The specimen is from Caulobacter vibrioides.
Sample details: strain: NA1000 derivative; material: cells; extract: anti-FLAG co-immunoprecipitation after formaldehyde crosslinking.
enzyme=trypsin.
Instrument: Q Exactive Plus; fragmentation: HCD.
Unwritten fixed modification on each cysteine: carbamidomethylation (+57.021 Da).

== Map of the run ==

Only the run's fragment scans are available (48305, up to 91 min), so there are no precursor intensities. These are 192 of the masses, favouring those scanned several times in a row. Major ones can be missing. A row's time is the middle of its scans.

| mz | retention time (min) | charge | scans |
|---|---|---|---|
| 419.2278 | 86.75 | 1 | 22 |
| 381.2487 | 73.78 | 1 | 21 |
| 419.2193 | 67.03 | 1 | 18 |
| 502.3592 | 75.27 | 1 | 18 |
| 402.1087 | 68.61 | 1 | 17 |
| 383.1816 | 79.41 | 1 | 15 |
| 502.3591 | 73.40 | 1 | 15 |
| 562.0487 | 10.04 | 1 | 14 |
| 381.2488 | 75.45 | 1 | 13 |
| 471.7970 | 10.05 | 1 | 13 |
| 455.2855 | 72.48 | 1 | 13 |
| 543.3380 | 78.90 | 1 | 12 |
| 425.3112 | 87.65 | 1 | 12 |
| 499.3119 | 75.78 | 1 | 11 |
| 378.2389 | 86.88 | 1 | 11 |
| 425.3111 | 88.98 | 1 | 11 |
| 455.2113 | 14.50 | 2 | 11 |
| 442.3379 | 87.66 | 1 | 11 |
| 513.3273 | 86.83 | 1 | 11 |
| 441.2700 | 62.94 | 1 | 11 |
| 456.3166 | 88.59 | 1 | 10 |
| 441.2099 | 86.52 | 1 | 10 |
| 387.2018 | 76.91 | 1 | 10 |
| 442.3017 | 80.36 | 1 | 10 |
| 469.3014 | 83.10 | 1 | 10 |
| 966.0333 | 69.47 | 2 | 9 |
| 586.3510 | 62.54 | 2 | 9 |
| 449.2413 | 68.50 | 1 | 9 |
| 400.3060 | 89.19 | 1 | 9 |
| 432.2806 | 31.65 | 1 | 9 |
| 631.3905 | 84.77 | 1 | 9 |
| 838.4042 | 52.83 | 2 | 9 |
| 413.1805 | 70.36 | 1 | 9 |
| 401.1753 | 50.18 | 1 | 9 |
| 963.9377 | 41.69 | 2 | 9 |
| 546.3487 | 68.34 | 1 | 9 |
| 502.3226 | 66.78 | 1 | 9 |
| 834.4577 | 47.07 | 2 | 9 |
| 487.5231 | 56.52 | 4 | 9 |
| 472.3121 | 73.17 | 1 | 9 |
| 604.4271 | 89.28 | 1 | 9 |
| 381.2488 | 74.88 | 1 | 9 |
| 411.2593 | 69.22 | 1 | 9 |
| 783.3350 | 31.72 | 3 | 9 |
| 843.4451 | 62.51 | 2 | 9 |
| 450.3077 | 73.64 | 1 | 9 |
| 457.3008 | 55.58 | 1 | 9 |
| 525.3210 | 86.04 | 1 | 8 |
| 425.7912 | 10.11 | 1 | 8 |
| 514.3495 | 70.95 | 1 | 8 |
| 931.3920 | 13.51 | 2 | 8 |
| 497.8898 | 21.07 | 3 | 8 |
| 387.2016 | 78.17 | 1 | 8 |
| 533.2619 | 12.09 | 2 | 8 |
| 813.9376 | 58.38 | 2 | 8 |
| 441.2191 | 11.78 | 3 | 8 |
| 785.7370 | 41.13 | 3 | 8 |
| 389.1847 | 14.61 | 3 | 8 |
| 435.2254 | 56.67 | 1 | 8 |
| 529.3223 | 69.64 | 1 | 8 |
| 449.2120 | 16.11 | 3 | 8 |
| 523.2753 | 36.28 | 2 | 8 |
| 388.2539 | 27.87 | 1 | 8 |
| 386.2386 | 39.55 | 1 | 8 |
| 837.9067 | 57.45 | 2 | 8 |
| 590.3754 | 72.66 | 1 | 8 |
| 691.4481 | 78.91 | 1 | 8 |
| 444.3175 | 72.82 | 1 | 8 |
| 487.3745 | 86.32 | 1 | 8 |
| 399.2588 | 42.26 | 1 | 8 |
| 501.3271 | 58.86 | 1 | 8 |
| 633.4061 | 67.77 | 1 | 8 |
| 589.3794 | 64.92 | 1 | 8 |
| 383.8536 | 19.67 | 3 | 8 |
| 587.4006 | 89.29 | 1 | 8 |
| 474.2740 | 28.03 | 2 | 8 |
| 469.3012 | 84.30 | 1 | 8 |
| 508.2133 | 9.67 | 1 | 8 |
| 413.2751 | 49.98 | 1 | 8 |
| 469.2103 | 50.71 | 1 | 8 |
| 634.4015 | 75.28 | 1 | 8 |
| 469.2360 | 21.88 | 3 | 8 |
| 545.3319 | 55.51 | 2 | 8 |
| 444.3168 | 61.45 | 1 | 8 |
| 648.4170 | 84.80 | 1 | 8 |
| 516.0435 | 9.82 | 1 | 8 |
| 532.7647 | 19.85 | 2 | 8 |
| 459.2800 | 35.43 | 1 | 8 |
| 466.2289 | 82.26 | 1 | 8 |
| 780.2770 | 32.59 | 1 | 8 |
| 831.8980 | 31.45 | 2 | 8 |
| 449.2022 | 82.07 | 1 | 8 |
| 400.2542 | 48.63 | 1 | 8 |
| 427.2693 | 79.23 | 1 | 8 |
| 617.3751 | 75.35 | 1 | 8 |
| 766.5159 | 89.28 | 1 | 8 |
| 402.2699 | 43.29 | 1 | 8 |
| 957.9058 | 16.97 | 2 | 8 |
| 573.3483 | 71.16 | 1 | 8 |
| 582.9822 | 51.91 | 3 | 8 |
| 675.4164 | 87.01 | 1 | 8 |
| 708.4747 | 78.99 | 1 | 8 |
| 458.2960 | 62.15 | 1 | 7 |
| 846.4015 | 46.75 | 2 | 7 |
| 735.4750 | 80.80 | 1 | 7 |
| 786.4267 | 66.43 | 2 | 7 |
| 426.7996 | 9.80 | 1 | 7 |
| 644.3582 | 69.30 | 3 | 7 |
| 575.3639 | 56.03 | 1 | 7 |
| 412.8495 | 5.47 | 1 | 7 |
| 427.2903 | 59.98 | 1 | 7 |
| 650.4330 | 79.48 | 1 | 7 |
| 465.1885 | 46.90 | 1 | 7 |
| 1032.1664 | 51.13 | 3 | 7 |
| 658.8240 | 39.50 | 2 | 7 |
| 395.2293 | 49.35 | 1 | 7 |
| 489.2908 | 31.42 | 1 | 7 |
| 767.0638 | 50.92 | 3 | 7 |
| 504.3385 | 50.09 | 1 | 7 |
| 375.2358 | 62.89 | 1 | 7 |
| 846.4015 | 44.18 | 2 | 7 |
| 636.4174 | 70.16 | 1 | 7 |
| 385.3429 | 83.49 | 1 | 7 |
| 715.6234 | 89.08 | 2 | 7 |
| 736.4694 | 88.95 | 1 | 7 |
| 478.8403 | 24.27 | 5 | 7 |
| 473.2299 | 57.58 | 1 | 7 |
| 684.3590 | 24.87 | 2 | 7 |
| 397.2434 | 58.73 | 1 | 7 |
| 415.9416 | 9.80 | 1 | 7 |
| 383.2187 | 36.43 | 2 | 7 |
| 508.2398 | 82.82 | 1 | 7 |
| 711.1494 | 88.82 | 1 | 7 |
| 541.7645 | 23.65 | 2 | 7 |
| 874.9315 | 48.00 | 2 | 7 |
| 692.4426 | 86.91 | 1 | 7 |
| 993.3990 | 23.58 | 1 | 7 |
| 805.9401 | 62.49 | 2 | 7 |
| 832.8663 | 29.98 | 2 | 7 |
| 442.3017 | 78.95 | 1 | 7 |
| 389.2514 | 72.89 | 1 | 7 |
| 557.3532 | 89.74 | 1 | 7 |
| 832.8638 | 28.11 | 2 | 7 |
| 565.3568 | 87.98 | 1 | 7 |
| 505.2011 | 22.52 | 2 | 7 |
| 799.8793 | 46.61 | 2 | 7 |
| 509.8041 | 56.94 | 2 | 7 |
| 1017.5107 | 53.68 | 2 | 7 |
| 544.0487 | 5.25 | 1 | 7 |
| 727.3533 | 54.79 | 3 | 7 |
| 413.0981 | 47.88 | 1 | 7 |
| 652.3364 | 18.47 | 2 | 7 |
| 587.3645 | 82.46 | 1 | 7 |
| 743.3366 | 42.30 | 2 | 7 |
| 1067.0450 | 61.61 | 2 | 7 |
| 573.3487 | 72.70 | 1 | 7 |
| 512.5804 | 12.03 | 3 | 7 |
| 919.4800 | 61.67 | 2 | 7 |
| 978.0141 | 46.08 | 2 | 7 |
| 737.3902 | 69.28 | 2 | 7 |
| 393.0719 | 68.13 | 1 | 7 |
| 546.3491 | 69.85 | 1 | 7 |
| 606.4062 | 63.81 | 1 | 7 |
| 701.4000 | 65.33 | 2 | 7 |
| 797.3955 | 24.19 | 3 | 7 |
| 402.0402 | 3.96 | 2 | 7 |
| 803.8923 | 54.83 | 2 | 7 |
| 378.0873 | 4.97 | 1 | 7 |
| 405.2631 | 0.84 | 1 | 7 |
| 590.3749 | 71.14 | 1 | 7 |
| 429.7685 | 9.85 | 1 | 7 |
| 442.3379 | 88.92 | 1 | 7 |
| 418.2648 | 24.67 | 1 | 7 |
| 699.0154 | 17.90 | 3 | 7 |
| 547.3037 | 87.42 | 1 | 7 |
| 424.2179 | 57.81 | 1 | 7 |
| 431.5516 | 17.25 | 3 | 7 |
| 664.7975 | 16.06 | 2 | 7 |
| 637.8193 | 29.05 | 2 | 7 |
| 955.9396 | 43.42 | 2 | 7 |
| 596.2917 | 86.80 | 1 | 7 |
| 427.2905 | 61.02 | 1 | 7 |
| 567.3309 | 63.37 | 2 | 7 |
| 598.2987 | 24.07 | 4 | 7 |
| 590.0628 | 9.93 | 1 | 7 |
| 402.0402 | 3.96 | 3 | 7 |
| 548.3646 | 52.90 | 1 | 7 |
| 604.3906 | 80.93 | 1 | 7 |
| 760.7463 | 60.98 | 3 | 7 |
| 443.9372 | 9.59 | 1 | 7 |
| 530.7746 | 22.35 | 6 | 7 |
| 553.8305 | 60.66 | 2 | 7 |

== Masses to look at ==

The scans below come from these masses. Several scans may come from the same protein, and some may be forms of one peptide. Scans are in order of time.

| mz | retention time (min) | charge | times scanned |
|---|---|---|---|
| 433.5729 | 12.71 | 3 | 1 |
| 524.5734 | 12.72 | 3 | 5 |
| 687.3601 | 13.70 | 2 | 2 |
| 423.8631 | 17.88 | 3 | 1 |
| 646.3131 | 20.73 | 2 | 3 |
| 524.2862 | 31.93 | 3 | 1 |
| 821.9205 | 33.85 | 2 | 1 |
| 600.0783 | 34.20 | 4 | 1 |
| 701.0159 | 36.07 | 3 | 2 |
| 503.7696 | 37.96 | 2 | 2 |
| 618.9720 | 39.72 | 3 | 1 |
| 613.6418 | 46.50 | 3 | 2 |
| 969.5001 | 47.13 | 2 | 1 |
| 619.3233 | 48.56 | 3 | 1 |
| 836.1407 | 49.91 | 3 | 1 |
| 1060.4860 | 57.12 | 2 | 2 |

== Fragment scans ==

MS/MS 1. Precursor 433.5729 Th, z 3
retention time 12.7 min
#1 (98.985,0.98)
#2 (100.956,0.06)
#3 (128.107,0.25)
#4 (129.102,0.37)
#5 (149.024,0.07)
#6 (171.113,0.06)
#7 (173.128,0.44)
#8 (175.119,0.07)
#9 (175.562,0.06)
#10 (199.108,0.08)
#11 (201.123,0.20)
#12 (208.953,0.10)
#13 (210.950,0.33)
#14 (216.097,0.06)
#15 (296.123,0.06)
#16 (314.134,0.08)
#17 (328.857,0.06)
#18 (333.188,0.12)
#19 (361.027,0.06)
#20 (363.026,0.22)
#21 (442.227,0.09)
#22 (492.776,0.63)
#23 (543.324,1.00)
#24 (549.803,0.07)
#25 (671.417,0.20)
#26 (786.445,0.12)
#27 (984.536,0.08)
Peak identities:
171.113  internal PT-CO
173.128  a2
175.119  y1
199.108  internal PT
201.123  b2
216.097  internal TN
296.123  internal PTD-H2O
314.134  internal PTD
333.188  y3
442.227  internal PTDK
492.776  y9^2
543.324  y5
549.803  y10^2
671.417  y6
786.445  y7
984.536  y9
Rank 1: VTNPTDKPITGR
P(correct): 0.99
Runners-up: nothing close
From: Cytochrome c oxidase assembly protein CtaG (ctaG, A0A0H3CBS6)

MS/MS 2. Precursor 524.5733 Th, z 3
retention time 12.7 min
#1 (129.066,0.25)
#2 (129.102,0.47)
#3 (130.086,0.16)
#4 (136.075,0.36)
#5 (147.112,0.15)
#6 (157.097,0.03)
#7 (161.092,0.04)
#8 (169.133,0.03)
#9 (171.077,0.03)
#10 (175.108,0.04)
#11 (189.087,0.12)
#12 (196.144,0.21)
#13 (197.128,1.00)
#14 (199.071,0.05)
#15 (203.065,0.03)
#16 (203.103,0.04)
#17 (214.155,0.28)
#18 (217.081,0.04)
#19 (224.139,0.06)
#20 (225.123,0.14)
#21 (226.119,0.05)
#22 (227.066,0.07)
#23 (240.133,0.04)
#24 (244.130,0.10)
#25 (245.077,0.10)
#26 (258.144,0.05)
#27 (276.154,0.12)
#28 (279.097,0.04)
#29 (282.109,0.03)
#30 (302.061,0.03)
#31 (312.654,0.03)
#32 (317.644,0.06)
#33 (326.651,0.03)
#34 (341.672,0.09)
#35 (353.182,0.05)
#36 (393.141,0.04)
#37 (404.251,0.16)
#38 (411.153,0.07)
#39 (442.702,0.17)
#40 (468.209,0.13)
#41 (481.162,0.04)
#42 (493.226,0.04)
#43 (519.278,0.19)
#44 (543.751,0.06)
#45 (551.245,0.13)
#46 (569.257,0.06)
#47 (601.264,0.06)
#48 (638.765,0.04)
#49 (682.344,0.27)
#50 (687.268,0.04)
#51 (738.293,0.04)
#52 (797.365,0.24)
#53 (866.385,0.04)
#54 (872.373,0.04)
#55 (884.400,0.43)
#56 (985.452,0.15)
Peak identities:
129.102  y1-H2O
130.086  y1-NH3
136.075  immonium Y
147.112  y1
161.092  internal TS-CO
171.077  internal TS-H2O
175.108  internal TT-CO
189.087  internal TS
199.071  internal DT-H2O
203.065  internal SD
203.103  internal TT
214.155  a2
217.081  internal DT
224.139  b2-H2O
225.123  b2-NH3
227.066  internal ED-H2O
244.130  internal DK
245.077  internal ED
258.144  y2-H2O
276.154  y2
279.097  internal DY
341.672  y5^2
353.182  b3-H2O
404.251  y3
442.702  y7^2
468.209  b4-H2O
493.226  y8^2
519.278  y4
543.751  y9^2
569.257  b5-H2O
601.264  y10^2
682.344  y5
797.365  y6
866.385  y7-H2O
872.373  b8-H2O
884.400  y7
985.452  y8
Rank 1: QIEDTTSDYDKEK
P(correct): 0.99
Runners-up: nothing close
From: Chaperonin GroEL (groEL, B8H163)

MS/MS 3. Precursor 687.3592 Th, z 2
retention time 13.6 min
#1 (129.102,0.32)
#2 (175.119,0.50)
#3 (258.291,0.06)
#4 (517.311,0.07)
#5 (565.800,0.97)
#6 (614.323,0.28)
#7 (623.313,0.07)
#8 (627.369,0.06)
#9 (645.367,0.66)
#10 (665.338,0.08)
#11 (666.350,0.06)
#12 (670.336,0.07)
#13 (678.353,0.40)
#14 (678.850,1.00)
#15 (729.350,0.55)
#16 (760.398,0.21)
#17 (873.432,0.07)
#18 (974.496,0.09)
Peak identities:
175.119  y1
565.800  y10^2
614.323  b5
623.313  y11^2
627.369  y6-H2O
645.367  y6
678.353  parent-H2O^2
678.850  parent-NH3^2
729.350  b6
760.398  y7
974.496  y9
Rank 1: KDRVDDALNATR
P(correct): 0.99
Runners-up: nothing close
From: Chaperonin GroEL (groEL, B8H163)

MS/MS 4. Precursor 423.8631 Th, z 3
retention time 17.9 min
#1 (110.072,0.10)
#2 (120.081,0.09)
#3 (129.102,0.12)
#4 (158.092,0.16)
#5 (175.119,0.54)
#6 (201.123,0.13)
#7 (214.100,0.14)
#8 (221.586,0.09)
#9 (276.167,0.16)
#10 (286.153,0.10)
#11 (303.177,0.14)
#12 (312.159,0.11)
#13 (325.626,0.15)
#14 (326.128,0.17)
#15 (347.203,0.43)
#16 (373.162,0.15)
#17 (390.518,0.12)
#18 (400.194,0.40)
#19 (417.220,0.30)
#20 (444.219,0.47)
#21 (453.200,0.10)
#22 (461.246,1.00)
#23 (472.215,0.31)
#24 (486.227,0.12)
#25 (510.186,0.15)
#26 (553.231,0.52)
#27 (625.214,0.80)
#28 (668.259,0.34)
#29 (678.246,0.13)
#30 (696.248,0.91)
Relative to scan 3, this peptide measures about 104.14 Da lighter. The peaks in common include that scan's y1. Moved by the same mass: scan 3's b5 to 510.186 (b4 here), b6 to 625.214 (b5 here).
Peak identities:
158.092  y1-NH3
175.119  y1
276.167  y2
347.203  y3
444.219  y4-NH3
461.246  y4
486.227  internal RVDD
510.186  b4
625.214  b5
668.259  a6
678.246  b6-H2O
696.248  b6
Rank 1: DRVDDALNATR and an aluminium ion in place of three protons (+23.958 Da), position not fixed by the fragments
P(correct): 0.90
Runners-up: nothing close
From: Chaperonin GroEL (groEL, B8H163)

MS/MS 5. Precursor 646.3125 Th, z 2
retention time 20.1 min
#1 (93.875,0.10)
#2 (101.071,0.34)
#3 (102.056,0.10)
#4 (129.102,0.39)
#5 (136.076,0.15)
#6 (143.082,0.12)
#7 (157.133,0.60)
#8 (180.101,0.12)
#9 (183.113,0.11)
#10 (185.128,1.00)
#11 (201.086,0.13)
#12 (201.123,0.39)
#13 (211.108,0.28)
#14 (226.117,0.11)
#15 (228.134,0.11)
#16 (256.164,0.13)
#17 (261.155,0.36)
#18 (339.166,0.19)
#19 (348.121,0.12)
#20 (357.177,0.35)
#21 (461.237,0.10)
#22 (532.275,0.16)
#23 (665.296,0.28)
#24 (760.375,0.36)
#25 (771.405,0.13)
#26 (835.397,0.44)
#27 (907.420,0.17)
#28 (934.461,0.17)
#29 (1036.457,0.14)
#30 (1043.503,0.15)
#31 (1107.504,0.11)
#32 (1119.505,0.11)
Peak identities: none
Rank 1: unidentified

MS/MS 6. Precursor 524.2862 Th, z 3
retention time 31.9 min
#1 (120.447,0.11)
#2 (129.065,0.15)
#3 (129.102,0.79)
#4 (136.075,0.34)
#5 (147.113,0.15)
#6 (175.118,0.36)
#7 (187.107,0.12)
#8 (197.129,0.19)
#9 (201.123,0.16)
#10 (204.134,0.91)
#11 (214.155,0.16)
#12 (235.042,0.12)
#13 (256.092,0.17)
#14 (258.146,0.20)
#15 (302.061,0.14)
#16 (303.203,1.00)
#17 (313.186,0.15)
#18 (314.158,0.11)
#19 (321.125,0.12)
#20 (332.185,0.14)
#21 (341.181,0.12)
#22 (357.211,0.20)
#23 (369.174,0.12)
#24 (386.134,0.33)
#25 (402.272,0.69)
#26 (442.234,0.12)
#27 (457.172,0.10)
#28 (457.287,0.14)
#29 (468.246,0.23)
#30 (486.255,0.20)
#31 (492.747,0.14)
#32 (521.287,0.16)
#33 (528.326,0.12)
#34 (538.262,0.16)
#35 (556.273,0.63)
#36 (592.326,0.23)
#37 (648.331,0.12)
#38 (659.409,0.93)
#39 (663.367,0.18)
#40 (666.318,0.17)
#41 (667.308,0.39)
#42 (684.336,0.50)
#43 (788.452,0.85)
Peak identities:
129.065  internal AG
129.102  y1-H2O
147.113  y1
187.107  y2-NH3
201.123  internal SI
204.134  y2
214.155  a2
258.146  internal GSI
303.203  y3
313.186  b3
357.211  internal GSIV
402.272  y4
442.234  b4
538.262  b5-H2O
556.273  b5
659.409  y7
666.318  b7-H2O
667.308  b7-NH3
684.336  b7
788.452  y8
Rank 1: QIAENAGVEGSIVVGK
P(correct): 0.99
Runners-up: nothing close
From: Chaperonin GroEL (groEL, B8H163)

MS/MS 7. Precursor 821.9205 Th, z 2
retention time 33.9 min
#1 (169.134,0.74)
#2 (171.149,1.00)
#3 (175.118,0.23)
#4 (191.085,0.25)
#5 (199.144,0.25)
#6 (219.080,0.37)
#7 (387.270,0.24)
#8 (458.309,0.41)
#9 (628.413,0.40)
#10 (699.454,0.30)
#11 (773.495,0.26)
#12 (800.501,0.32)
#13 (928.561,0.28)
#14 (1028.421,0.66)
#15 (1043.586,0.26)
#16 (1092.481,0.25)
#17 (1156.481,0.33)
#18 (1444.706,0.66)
Peak identities:
171.149  a2
175.118  y1
199.144  b2
387.270  y3
458.309  y4
628.413  y6
699.454  y7
800.501  y8
928.561  y9
1043.586  y10
1444.706  y14
Rank 1: VVGDNDDQTAGIAIVR
P(correct): 0.99
Runners-up: nothing close
From: Chaperonin GroEL (groEL, B8H163)

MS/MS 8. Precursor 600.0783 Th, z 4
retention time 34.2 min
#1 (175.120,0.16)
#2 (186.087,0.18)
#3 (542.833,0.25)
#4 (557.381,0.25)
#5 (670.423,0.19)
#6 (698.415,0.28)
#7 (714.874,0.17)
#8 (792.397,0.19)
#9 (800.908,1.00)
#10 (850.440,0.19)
Peak identities:
175.120  y1
542.833  y10^2
670.423  a8
698.415  b8
714.874  y13^2
792.397  y15-NH3^2
800.908  y15^2
850.440  y16^2
Rank 1: ASKALAGVVGDNDDQTAGIAIVRR
P(correct): 0.60
Runners-up: nothing close
From: Chaperonin GroEL (groEL, B8H163), if the peptide is right

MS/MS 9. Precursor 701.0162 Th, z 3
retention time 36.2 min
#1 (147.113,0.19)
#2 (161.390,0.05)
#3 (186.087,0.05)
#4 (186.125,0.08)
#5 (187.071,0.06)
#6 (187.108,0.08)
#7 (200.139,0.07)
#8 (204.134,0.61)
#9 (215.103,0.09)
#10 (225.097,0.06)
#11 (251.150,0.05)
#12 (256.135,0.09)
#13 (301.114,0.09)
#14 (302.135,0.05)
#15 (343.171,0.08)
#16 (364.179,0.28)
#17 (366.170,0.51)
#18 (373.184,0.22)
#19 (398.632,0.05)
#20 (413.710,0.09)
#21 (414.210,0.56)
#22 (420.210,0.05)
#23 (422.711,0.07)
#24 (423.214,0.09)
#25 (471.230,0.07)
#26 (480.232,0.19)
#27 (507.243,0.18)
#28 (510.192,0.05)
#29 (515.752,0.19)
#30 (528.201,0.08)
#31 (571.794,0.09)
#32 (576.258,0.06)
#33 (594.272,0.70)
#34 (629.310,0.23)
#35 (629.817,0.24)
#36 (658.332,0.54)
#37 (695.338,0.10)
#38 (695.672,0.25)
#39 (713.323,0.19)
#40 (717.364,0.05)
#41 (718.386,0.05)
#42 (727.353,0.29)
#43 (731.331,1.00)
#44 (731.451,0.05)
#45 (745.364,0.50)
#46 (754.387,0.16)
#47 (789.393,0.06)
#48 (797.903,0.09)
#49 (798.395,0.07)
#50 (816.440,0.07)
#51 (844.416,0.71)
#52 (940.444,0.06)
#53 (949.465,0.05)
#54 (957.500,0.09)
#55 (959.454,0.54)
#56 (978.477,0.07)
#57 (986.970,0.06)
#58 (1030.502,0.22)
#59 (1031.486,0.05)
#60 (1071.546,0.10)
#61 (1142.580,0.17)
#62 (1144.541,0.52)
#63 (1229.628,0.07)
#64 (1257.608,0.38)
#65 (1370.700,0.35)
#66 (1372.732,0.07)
Peak identities:
147.113  y1
186.087  internal AN
186.125  y2-H2O
187.071  internal GE
187.108  y2-NH3
204.134  y2
215.103  internal VD
225.097  internal HS
251.150  internal LH
256.135  b5^2
301.114  internal DAN
302.135  internal SVD
343.171  b3
364.179  b7-H2O^2
366.170  y7^2
373.184  b7^2
413.710  b8-H2O^2
414.210  b4
420.210  y4
422.711  y8^2
471.230  b9-H2O^2
480.232  b9^2
507.243  y5
515.752  b10^2
571.794  y11^2
576.258  y6-H2O
594.272  y6
629.310  b12^2
629.817  b12^2 isotope
658.332  b6
695.338  parent-NH3^3
713.323  y7-H2O
717.364  a7
727.353  b7-H2O
731.331  y7
745.364  b7
754.387  b14^2
789.393  b15-NH3^2
797.903  b15^2
940.444  b18-H2O^2
949.465  b18^2
957.500  y9
959.454  b9
1030.502  b10
1071.546  y10
1142.580  y11
1144.541  b11
1229.628  a12
1257.608  b12
1370.700  b13
Rank 1: RGEAPFSVDANLLHSSSEGK
P(correct): 0.99
Runners-up: nothing close
From: Argininosuccinate synthase (argG, B8GXL9)

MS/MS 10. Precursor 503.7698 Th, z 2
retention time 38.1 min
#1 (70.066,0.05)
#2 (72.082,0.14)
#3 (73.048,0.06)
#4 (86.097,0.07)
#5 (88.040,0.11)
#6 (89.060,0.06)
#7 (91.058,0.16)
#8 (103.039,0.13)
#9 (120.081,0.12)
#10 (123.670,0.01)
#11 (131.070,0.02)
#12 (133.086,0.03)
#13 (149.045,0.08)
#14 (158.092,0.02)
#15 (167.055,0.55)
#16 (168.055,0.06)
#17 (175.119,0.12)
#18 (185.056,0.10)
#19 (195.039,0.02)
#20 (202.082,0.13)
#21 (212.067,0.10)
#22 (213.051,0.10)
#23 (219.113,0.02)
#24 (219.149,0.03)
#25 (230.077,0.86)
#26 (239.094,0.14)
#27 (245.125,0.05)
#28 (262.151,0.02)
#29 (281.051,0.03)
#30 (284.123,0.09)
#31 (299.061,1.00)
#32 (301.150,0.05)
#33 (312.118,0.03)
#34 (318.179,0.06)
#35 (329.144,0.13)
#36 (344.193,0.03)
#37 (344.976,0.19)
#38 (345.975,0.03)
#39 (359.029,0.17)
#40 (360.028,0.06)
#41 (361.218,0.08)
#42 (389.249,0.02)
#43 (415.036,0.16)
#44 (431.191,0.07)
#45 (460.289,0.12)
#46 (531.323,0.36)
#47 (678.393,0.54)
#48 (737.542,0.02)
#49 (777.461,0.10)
Peak identities:
72.082  immonium V
88.040  a1
120.081  immonium F
158.092  y1-NH3
175.119  y1
202.082  a2
212.067  b2-H2O
213.051  b2-NH3
219.113  internal FA
230.077  b2
245.125  y2-NH3
262.151  y2
301.150  a3
312.118  b3-NH3
318.179  internal VFA
329.144  b3
344.193  y3-NH3
361.218  y3
460.289  y4
531.323  y5
678.393  y6
777.461  y7
Rank 1: DNVFAVVSR
P(correct): 0.99
Runners-up: nothing close
From: Pyocin large subunit family protein (CCNA_03826, A0A0H3CE66)

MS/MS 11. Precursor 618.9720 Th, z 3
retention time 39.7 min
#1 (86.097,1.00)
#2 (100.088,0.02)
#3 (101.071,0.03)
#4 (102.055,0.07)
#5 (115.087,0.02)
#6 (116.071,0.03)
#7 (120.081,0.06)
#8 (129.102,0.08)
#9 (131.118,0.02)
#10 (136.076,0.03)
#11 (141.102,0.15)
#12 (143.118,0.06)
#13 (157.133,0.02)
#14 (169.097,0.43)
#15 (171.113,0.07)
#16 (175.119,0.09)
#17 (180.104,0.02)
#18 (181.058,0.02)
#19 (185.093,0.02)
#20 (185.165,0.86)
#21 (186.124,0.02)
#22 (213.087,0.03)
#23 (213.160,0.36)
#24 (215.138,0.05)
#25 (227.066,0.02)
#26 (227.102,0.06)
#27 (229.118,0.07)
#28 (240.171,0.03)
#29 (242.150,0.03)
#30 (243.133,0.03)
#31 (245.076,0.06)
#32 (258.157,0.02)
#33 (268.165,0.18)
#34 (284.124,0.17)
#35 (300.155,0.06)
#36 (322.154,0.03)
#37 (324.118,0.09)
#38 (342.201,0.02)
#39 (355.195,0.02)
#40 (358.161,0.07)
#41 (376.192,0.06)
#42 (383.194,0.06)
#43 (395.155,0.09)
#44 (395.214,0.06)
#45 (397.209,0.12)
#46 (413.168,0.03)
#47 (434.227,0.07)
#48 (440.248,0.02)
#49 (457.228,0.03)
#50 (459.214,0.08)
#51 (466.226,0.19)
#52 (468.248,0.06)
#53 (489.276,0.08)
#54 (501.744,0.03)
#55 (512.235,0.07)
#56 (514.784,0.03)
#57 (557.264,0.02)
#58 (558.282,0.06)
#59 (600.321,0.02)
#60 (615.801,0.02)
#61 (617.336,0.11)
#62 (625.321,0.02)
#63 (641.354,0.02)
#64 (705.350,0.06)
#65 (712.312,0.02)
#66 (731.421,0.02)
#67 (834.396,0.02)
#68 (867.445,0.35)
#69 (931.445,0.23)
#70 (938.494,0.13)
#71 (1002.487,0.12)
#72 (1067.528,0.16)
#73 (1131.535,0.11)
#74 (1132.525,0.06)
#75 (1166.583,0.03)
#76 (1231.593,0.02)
Peak identities:
86.097  immonium L/I
102.055  immonium E
120.081  immonium F
141.102  internal PA-CO
143.118  internal AV-CO
169.097  internal PA
171.113  internal AV
175.119  y1
185.093  internal DP-CO
185.165  a2
213.087  internal DP
213.160  b2
215.138  internal LE-CO
227.066  internal ED-H2O
227.102  internal PE
229.118  internal VE
243.133  internal LE
245.076  internal ED
258.157  y2-CH4SO
268.165  internal PAV
284.124  internal DPA
300.155  internal AVE
322.154  y2
342.201  b3
358.161  internal LED
383.194  internal DPAV
395.214  y3-CH4SO
397.209  internal PAVE
413.168  internal EDPA
434.227  y7-CH4SO^2
457.228  b4
459.214  y3
466.226  y7^2
468.248  internal PAVEA
501.744  y8^2
557.264  y9-H2O^2
558.282  y4
615.801  y10^2
625.321  b6
641.354  y5-CH4SO
705.350  y5
834.396  y6
867.445  y7-CH4SO
931.445  y7
1002.487  y8
1067.528  y9-CH4SO
1131.535  y9
Rank 1: VLEDPAVEAPEFVHM[Oxidation]R
P(correct): 0.99
Runners-up: nothing close
From: Argininosuccinate synthase (argG, B8GXL9)

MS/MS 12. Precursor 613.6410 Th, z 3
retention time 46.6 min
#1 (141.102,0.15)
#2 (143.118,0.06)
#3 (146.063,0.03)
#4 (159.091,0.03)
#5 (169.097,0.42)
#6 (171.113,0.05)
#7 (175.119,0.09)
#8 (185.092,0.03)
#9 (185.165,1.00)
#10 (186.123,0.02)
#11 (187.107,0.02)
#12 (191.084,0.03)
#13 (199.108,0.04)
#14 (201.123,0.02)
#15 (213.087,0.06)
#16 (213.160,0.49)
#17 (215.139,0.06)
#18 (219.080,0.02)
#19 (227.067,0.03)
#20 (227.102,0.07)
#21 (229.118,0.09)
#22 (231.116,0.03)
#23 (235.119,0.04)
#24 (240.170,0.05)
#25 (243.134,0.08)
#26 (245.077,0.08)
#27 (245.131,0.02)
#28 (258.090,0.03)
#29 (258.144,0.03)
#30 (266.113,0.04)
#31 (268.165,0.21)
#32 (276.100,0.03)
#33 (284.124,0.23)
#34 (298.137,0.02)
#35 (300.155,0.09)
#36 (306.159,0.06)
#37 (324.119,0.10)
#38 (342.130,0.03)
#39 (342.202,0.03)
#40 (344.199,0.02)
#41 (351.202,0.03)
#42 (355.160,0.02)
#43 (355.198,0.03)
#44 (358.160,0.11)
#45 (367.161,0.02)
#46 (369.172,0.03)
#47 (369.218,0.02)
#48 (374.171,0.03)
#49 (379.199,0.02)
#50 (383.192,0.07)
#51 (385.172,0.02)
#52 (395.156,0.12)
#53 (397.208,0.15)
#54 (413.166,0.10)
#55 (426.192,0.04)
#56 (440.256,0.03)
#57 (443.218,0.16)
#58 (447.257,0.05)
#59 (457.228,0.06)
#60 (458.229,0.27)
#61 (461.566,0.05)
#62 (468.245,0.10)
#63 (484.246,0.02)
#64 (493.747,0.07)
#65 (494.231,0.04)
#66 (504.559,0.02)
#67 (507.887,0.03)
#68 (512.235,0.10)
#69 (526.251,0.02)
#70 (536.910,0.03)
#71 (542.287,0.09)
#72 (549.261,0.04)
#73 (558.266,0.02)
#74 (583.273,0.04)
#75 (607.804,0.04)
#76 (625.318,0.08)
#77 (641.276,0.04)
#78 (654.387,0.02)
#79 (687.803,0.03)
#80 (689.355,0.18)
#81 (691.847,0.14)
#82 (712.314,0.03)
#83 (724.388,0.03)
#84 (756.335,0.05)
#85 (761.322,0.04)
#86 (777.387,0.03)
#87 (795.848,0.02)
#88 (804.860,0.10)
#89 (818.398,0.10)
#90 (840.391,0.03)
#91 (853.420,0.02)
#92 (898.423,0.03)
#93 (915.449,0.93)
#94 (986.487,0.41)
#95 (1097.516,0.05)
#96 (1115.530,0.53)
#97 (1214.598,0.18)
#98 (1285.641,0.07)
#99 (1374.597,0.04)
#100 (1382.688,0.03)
Relative to scan 11, this peptide measures about 15.99 Da lighter. Recurring here: that scan's b2, b3, b4, b6 and y1. Moved by the same mass: scan 11's y2 to 306.159, y3 to 443.218, y4 to 542.287, y5 to 689.355, y6 to 818.398.
Peak identities:
141.102  internal PA-CO
143.118  internal AV-CO
169.097  internal PA
171.113  internal AV
175.119  y1
185.092  internal DP-CO
185.165  a2
199.108  internal PE-CO
201.123  internal VE-CO
213.087  internal DP
213.160  b2
215.139  internal LE-CO
227.067  internal ED-H2O
227.102  internal PE
229.118  internal VE
243.134  internal LE
245.077  internal ED
268.165  internal PAV
284.124  internal DPA
298.137  internal EAP
300.155  internal AVE
306.159  y2
324.119  internal EDP-H2O
342.130  internal EDP
342.202  b3
358.160  internal LED
374.171  internal PEF
383.192  internal DPAV
397.208  internal PAVE
413.166  internal EDPA
426.192  y3-NH3
443.218  y3
457.228  b4
458.229  y7^2
468.245  internal PAVEA
493.747  y8^2
542.287  y4
549.261  y9-H2O^2
558.266  y9^2
607.804  y10^2
625.318  b6
689.355  y5
691.847  y12^2
724.388  b7
818.398  y6
898.423  y7-NH3
915.449  y7
986.487  y8
1097.516  y9-H2O
1115.530  y9
1214.598  y10
1285.641  y11
1382.688  y12
Rank 1: VLEDPAVEAPEFVHMR
P(correct): 0.99
Runners-up: nothing close
From: Argininosuccinate synthase (argG, B8GXL9)

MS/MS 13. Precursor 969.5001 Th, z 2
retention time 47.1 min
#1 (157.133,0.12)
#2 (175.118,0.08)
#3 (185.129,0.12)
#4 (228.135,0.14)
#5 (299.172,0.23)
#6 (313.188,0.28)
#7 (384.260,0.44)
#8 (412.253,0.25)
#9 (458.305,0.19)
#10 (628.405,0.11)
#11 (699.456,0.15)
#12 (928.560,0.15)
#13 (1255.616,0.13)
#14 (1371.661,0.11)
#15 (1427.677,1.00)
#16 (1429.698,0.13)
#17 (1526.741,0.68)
Relative to scan 7, this peptide measures about 295.16 Da heavier. Recurring here: scan 7's y1, y4, y6, y7 and y9.
Peak identities:
157.133  a2
175.118  y1
185.129  b2
228.135  internal AGV
313.188  b4
384.260  a5
412.253  b5
458.305  y4
628.405  y6
699.456  y7
928.560  y9
1255.616  y12
1427.677  y14
1526.741  y15
Rank 1: ALAGVVGDN[Ammonia-loss]DDQTAGIAIVR
P(correct): 0.70
Runners-up: nothing close
From: Chaperonin GroEL (groEL, B8H163), if the peptide is right

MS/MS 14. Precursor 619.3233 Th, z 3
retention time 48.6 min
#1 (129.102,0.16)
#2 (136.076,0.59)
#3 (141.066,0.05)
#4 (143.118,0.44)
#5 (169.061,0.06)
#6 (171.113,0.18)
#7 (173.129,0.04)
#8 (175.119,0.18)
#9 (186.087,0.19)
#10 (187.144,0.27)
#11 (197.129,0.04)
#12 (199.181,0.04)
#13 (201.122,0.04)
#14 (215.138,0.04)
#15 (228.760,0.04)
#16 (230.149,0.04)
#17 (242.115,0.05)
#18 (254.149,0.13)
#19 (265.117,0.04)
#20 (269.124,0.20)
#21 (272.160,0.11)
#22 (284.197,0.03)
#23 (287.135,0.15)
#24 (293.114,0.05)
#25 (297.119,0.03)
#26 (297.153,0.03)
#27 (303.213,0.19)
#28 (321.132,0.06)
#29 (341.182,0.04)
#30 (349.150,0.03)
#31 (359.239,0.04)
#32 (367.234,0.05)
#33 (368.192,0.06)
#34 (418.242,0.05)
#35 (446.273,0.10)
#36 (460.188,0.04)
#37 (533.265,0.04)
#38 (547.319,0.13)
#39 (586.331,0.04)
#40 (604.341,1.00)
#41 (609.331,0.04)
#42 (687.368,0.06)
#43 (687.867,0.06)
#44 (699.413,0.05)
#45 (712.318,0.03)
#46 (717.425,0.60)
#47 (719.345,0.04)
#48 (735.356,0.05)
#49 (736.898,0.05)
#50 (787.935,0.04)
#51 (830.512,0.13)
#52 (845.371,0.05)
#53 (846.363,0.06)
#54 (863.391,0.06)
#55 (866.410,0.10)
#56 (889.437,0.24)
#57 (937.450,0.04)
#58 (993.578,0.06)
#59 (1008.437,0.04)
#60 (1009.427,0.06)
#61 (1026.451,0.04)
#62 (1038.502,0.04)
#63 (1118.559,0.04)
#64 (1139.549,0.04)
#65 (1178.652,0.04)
Peak identities:
136.076  immonium Y
143.118  internal LG-CO
169.061  b2-NH3
171.113  internal LG
173.129  internal TV-CO
175.119  y1
186.087  b2
201.122  internal TV
254.149  internal LGT-H2O
265.117  internal YE-CO
269.124  b3-H2O
272.160  internal LGT
284.197  internal LLG
287.135  b3
293.114  internal YE
349.150  internal GQY
359.239  y3
368.192  b4-H2O
446.273  y4
547.319  y5
586.331  y6-H2O
604.341  y6
699.413  y7-H2O
717.425  y7
830.512  y8
845.371  b8-H2O
846.363  b8-NH3
863.391  b8
993.578  y9
1008.437  b9-H2O
1009.427  b9-NH3
1026.451  b9
1178.652  y11
Rank 1: ANTVYEGQYLLGTSIAR
P(correct): 0.99
Runners-up: nothing close
From: Argininosuccinate synthase (argG, B8GXL9)

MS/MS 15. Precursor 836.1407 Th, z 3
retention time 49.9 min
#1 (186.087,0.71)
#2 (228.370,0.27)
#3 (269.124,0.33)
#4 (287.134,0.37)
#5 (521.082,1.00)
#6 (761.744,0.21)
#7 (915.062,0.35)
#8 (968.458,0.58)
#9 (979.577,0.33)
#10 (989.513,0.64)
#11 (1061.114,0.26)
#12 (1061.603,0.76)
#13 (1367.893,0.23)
Relative to scan 14, the neutral mass is about 650.45 Da heavier. Recurring here: scan 14's b2 and b3. Shifted by that mass: scan 14's y7 to 1367.893 (y13 here).
Peak identities:
186.087  b2
269.124  b3-H2O
287.134  b3
915.062  y17^2
979.577  y18^2
1061.114  y19^2
1367.893  y13
Rank 1: ANTVYEGQYLLGTSIARPLIAKK
P(correct): 0.90
Runners-up: nothing close
From: Argininosuccinate synthase (argG, B8GXL9)

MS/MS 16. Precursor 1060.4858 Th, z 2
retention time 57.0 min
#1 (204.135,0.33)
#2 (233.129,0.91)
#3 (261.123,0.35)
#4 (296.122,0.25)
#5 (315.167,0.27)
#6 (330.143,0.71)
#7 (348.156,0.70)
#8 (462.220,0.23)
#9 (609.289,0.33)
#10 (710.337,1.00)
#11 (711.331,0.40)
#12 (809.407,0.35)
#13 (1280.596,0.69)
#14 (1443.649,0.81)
Peak identities:
204.135  y2
233.129  internal PY-CO
261.123  internal PY
296.122  b3-H2O
315.167  y3-H2O
330.143  internal SPY-H2O
348.156  internal SPY
462.220  y4
609.289  y5
710.337  y6
809.407  y7
1280.596  y11
Rank 1: ESPYSLYDQDLVTFEEGK
P(correct): 0.90
Runners-up: nothing close
From: Argininosuccinate synthase (argG, B8GXL9)

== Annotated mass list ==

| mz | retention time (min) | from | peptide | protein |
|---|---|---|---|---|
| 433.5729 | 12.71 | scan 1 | VTNPTDKPITGR | ctaG |
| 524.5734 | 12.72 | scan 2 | QIEDTTSDYDKEK | groEL |
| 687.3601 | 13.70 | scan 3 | KDRVDDALNATR | groEL |
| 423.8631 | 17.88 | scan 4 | DRVDDALNATR + an aluminium ion in place of three protons (+23.958 Da) (site open) | groEL |
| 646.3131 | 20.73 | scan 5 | not assigned | - |
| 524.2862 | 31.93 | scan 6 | QIAENAGVEGSIVVGK | groEL |
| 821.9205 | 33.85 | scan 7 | VVGDNDDQTAGIAIVR | groEL |
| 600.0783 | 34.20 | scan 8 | ASKALAGVVGDNDDQTAGIAIVRR (uncertain) | groEL, if the peptide is right |
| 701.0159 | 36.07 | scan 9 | RGEAPFSVDANLLHSSSEGK | argG |
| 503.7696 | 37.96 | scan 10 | DNVFAVVSR | Pyocin large subunit family protein (A0A0H3CE66) |
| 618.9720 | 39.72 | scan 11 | VLEDPAVEAPEFVHM[Oxidation]R | argG |
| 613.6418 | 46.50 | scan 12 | VLEDPAVEAPEFVHMR | argG |
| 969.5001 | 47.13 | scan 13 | ALAGVVGDN[Ammonia-loss]DDQTAGIAIVR (uncertain) | groEL, if the peptide is right |
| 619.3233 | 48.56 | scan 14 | ANTVYEGQYLLGTSIAR | argG |
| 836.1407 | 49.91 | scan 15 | ANTVYEGQYLLGTSIARPLIAKK | argG |
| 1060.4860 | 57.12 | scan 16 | ESPYSLYDQDLVTFEEGK | argG |

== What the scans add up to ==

- Scans 2, 3, 4, 6 and 7: 5 peptides of Chaperonin GroEL (groEL, B8H163). These scans cover residues 352-364, 393-404, 429-444 and 453-468 of its 547 residues. Scans 8 and 13 may belong here too.
- Scans 9, 11, 12, 14, 15 and 16: 5 peptides of Argininosuccinate synthase (argG, B8GXL9). These scans cover residues 84-106, 177-212 and 362-379 of its 408 residues.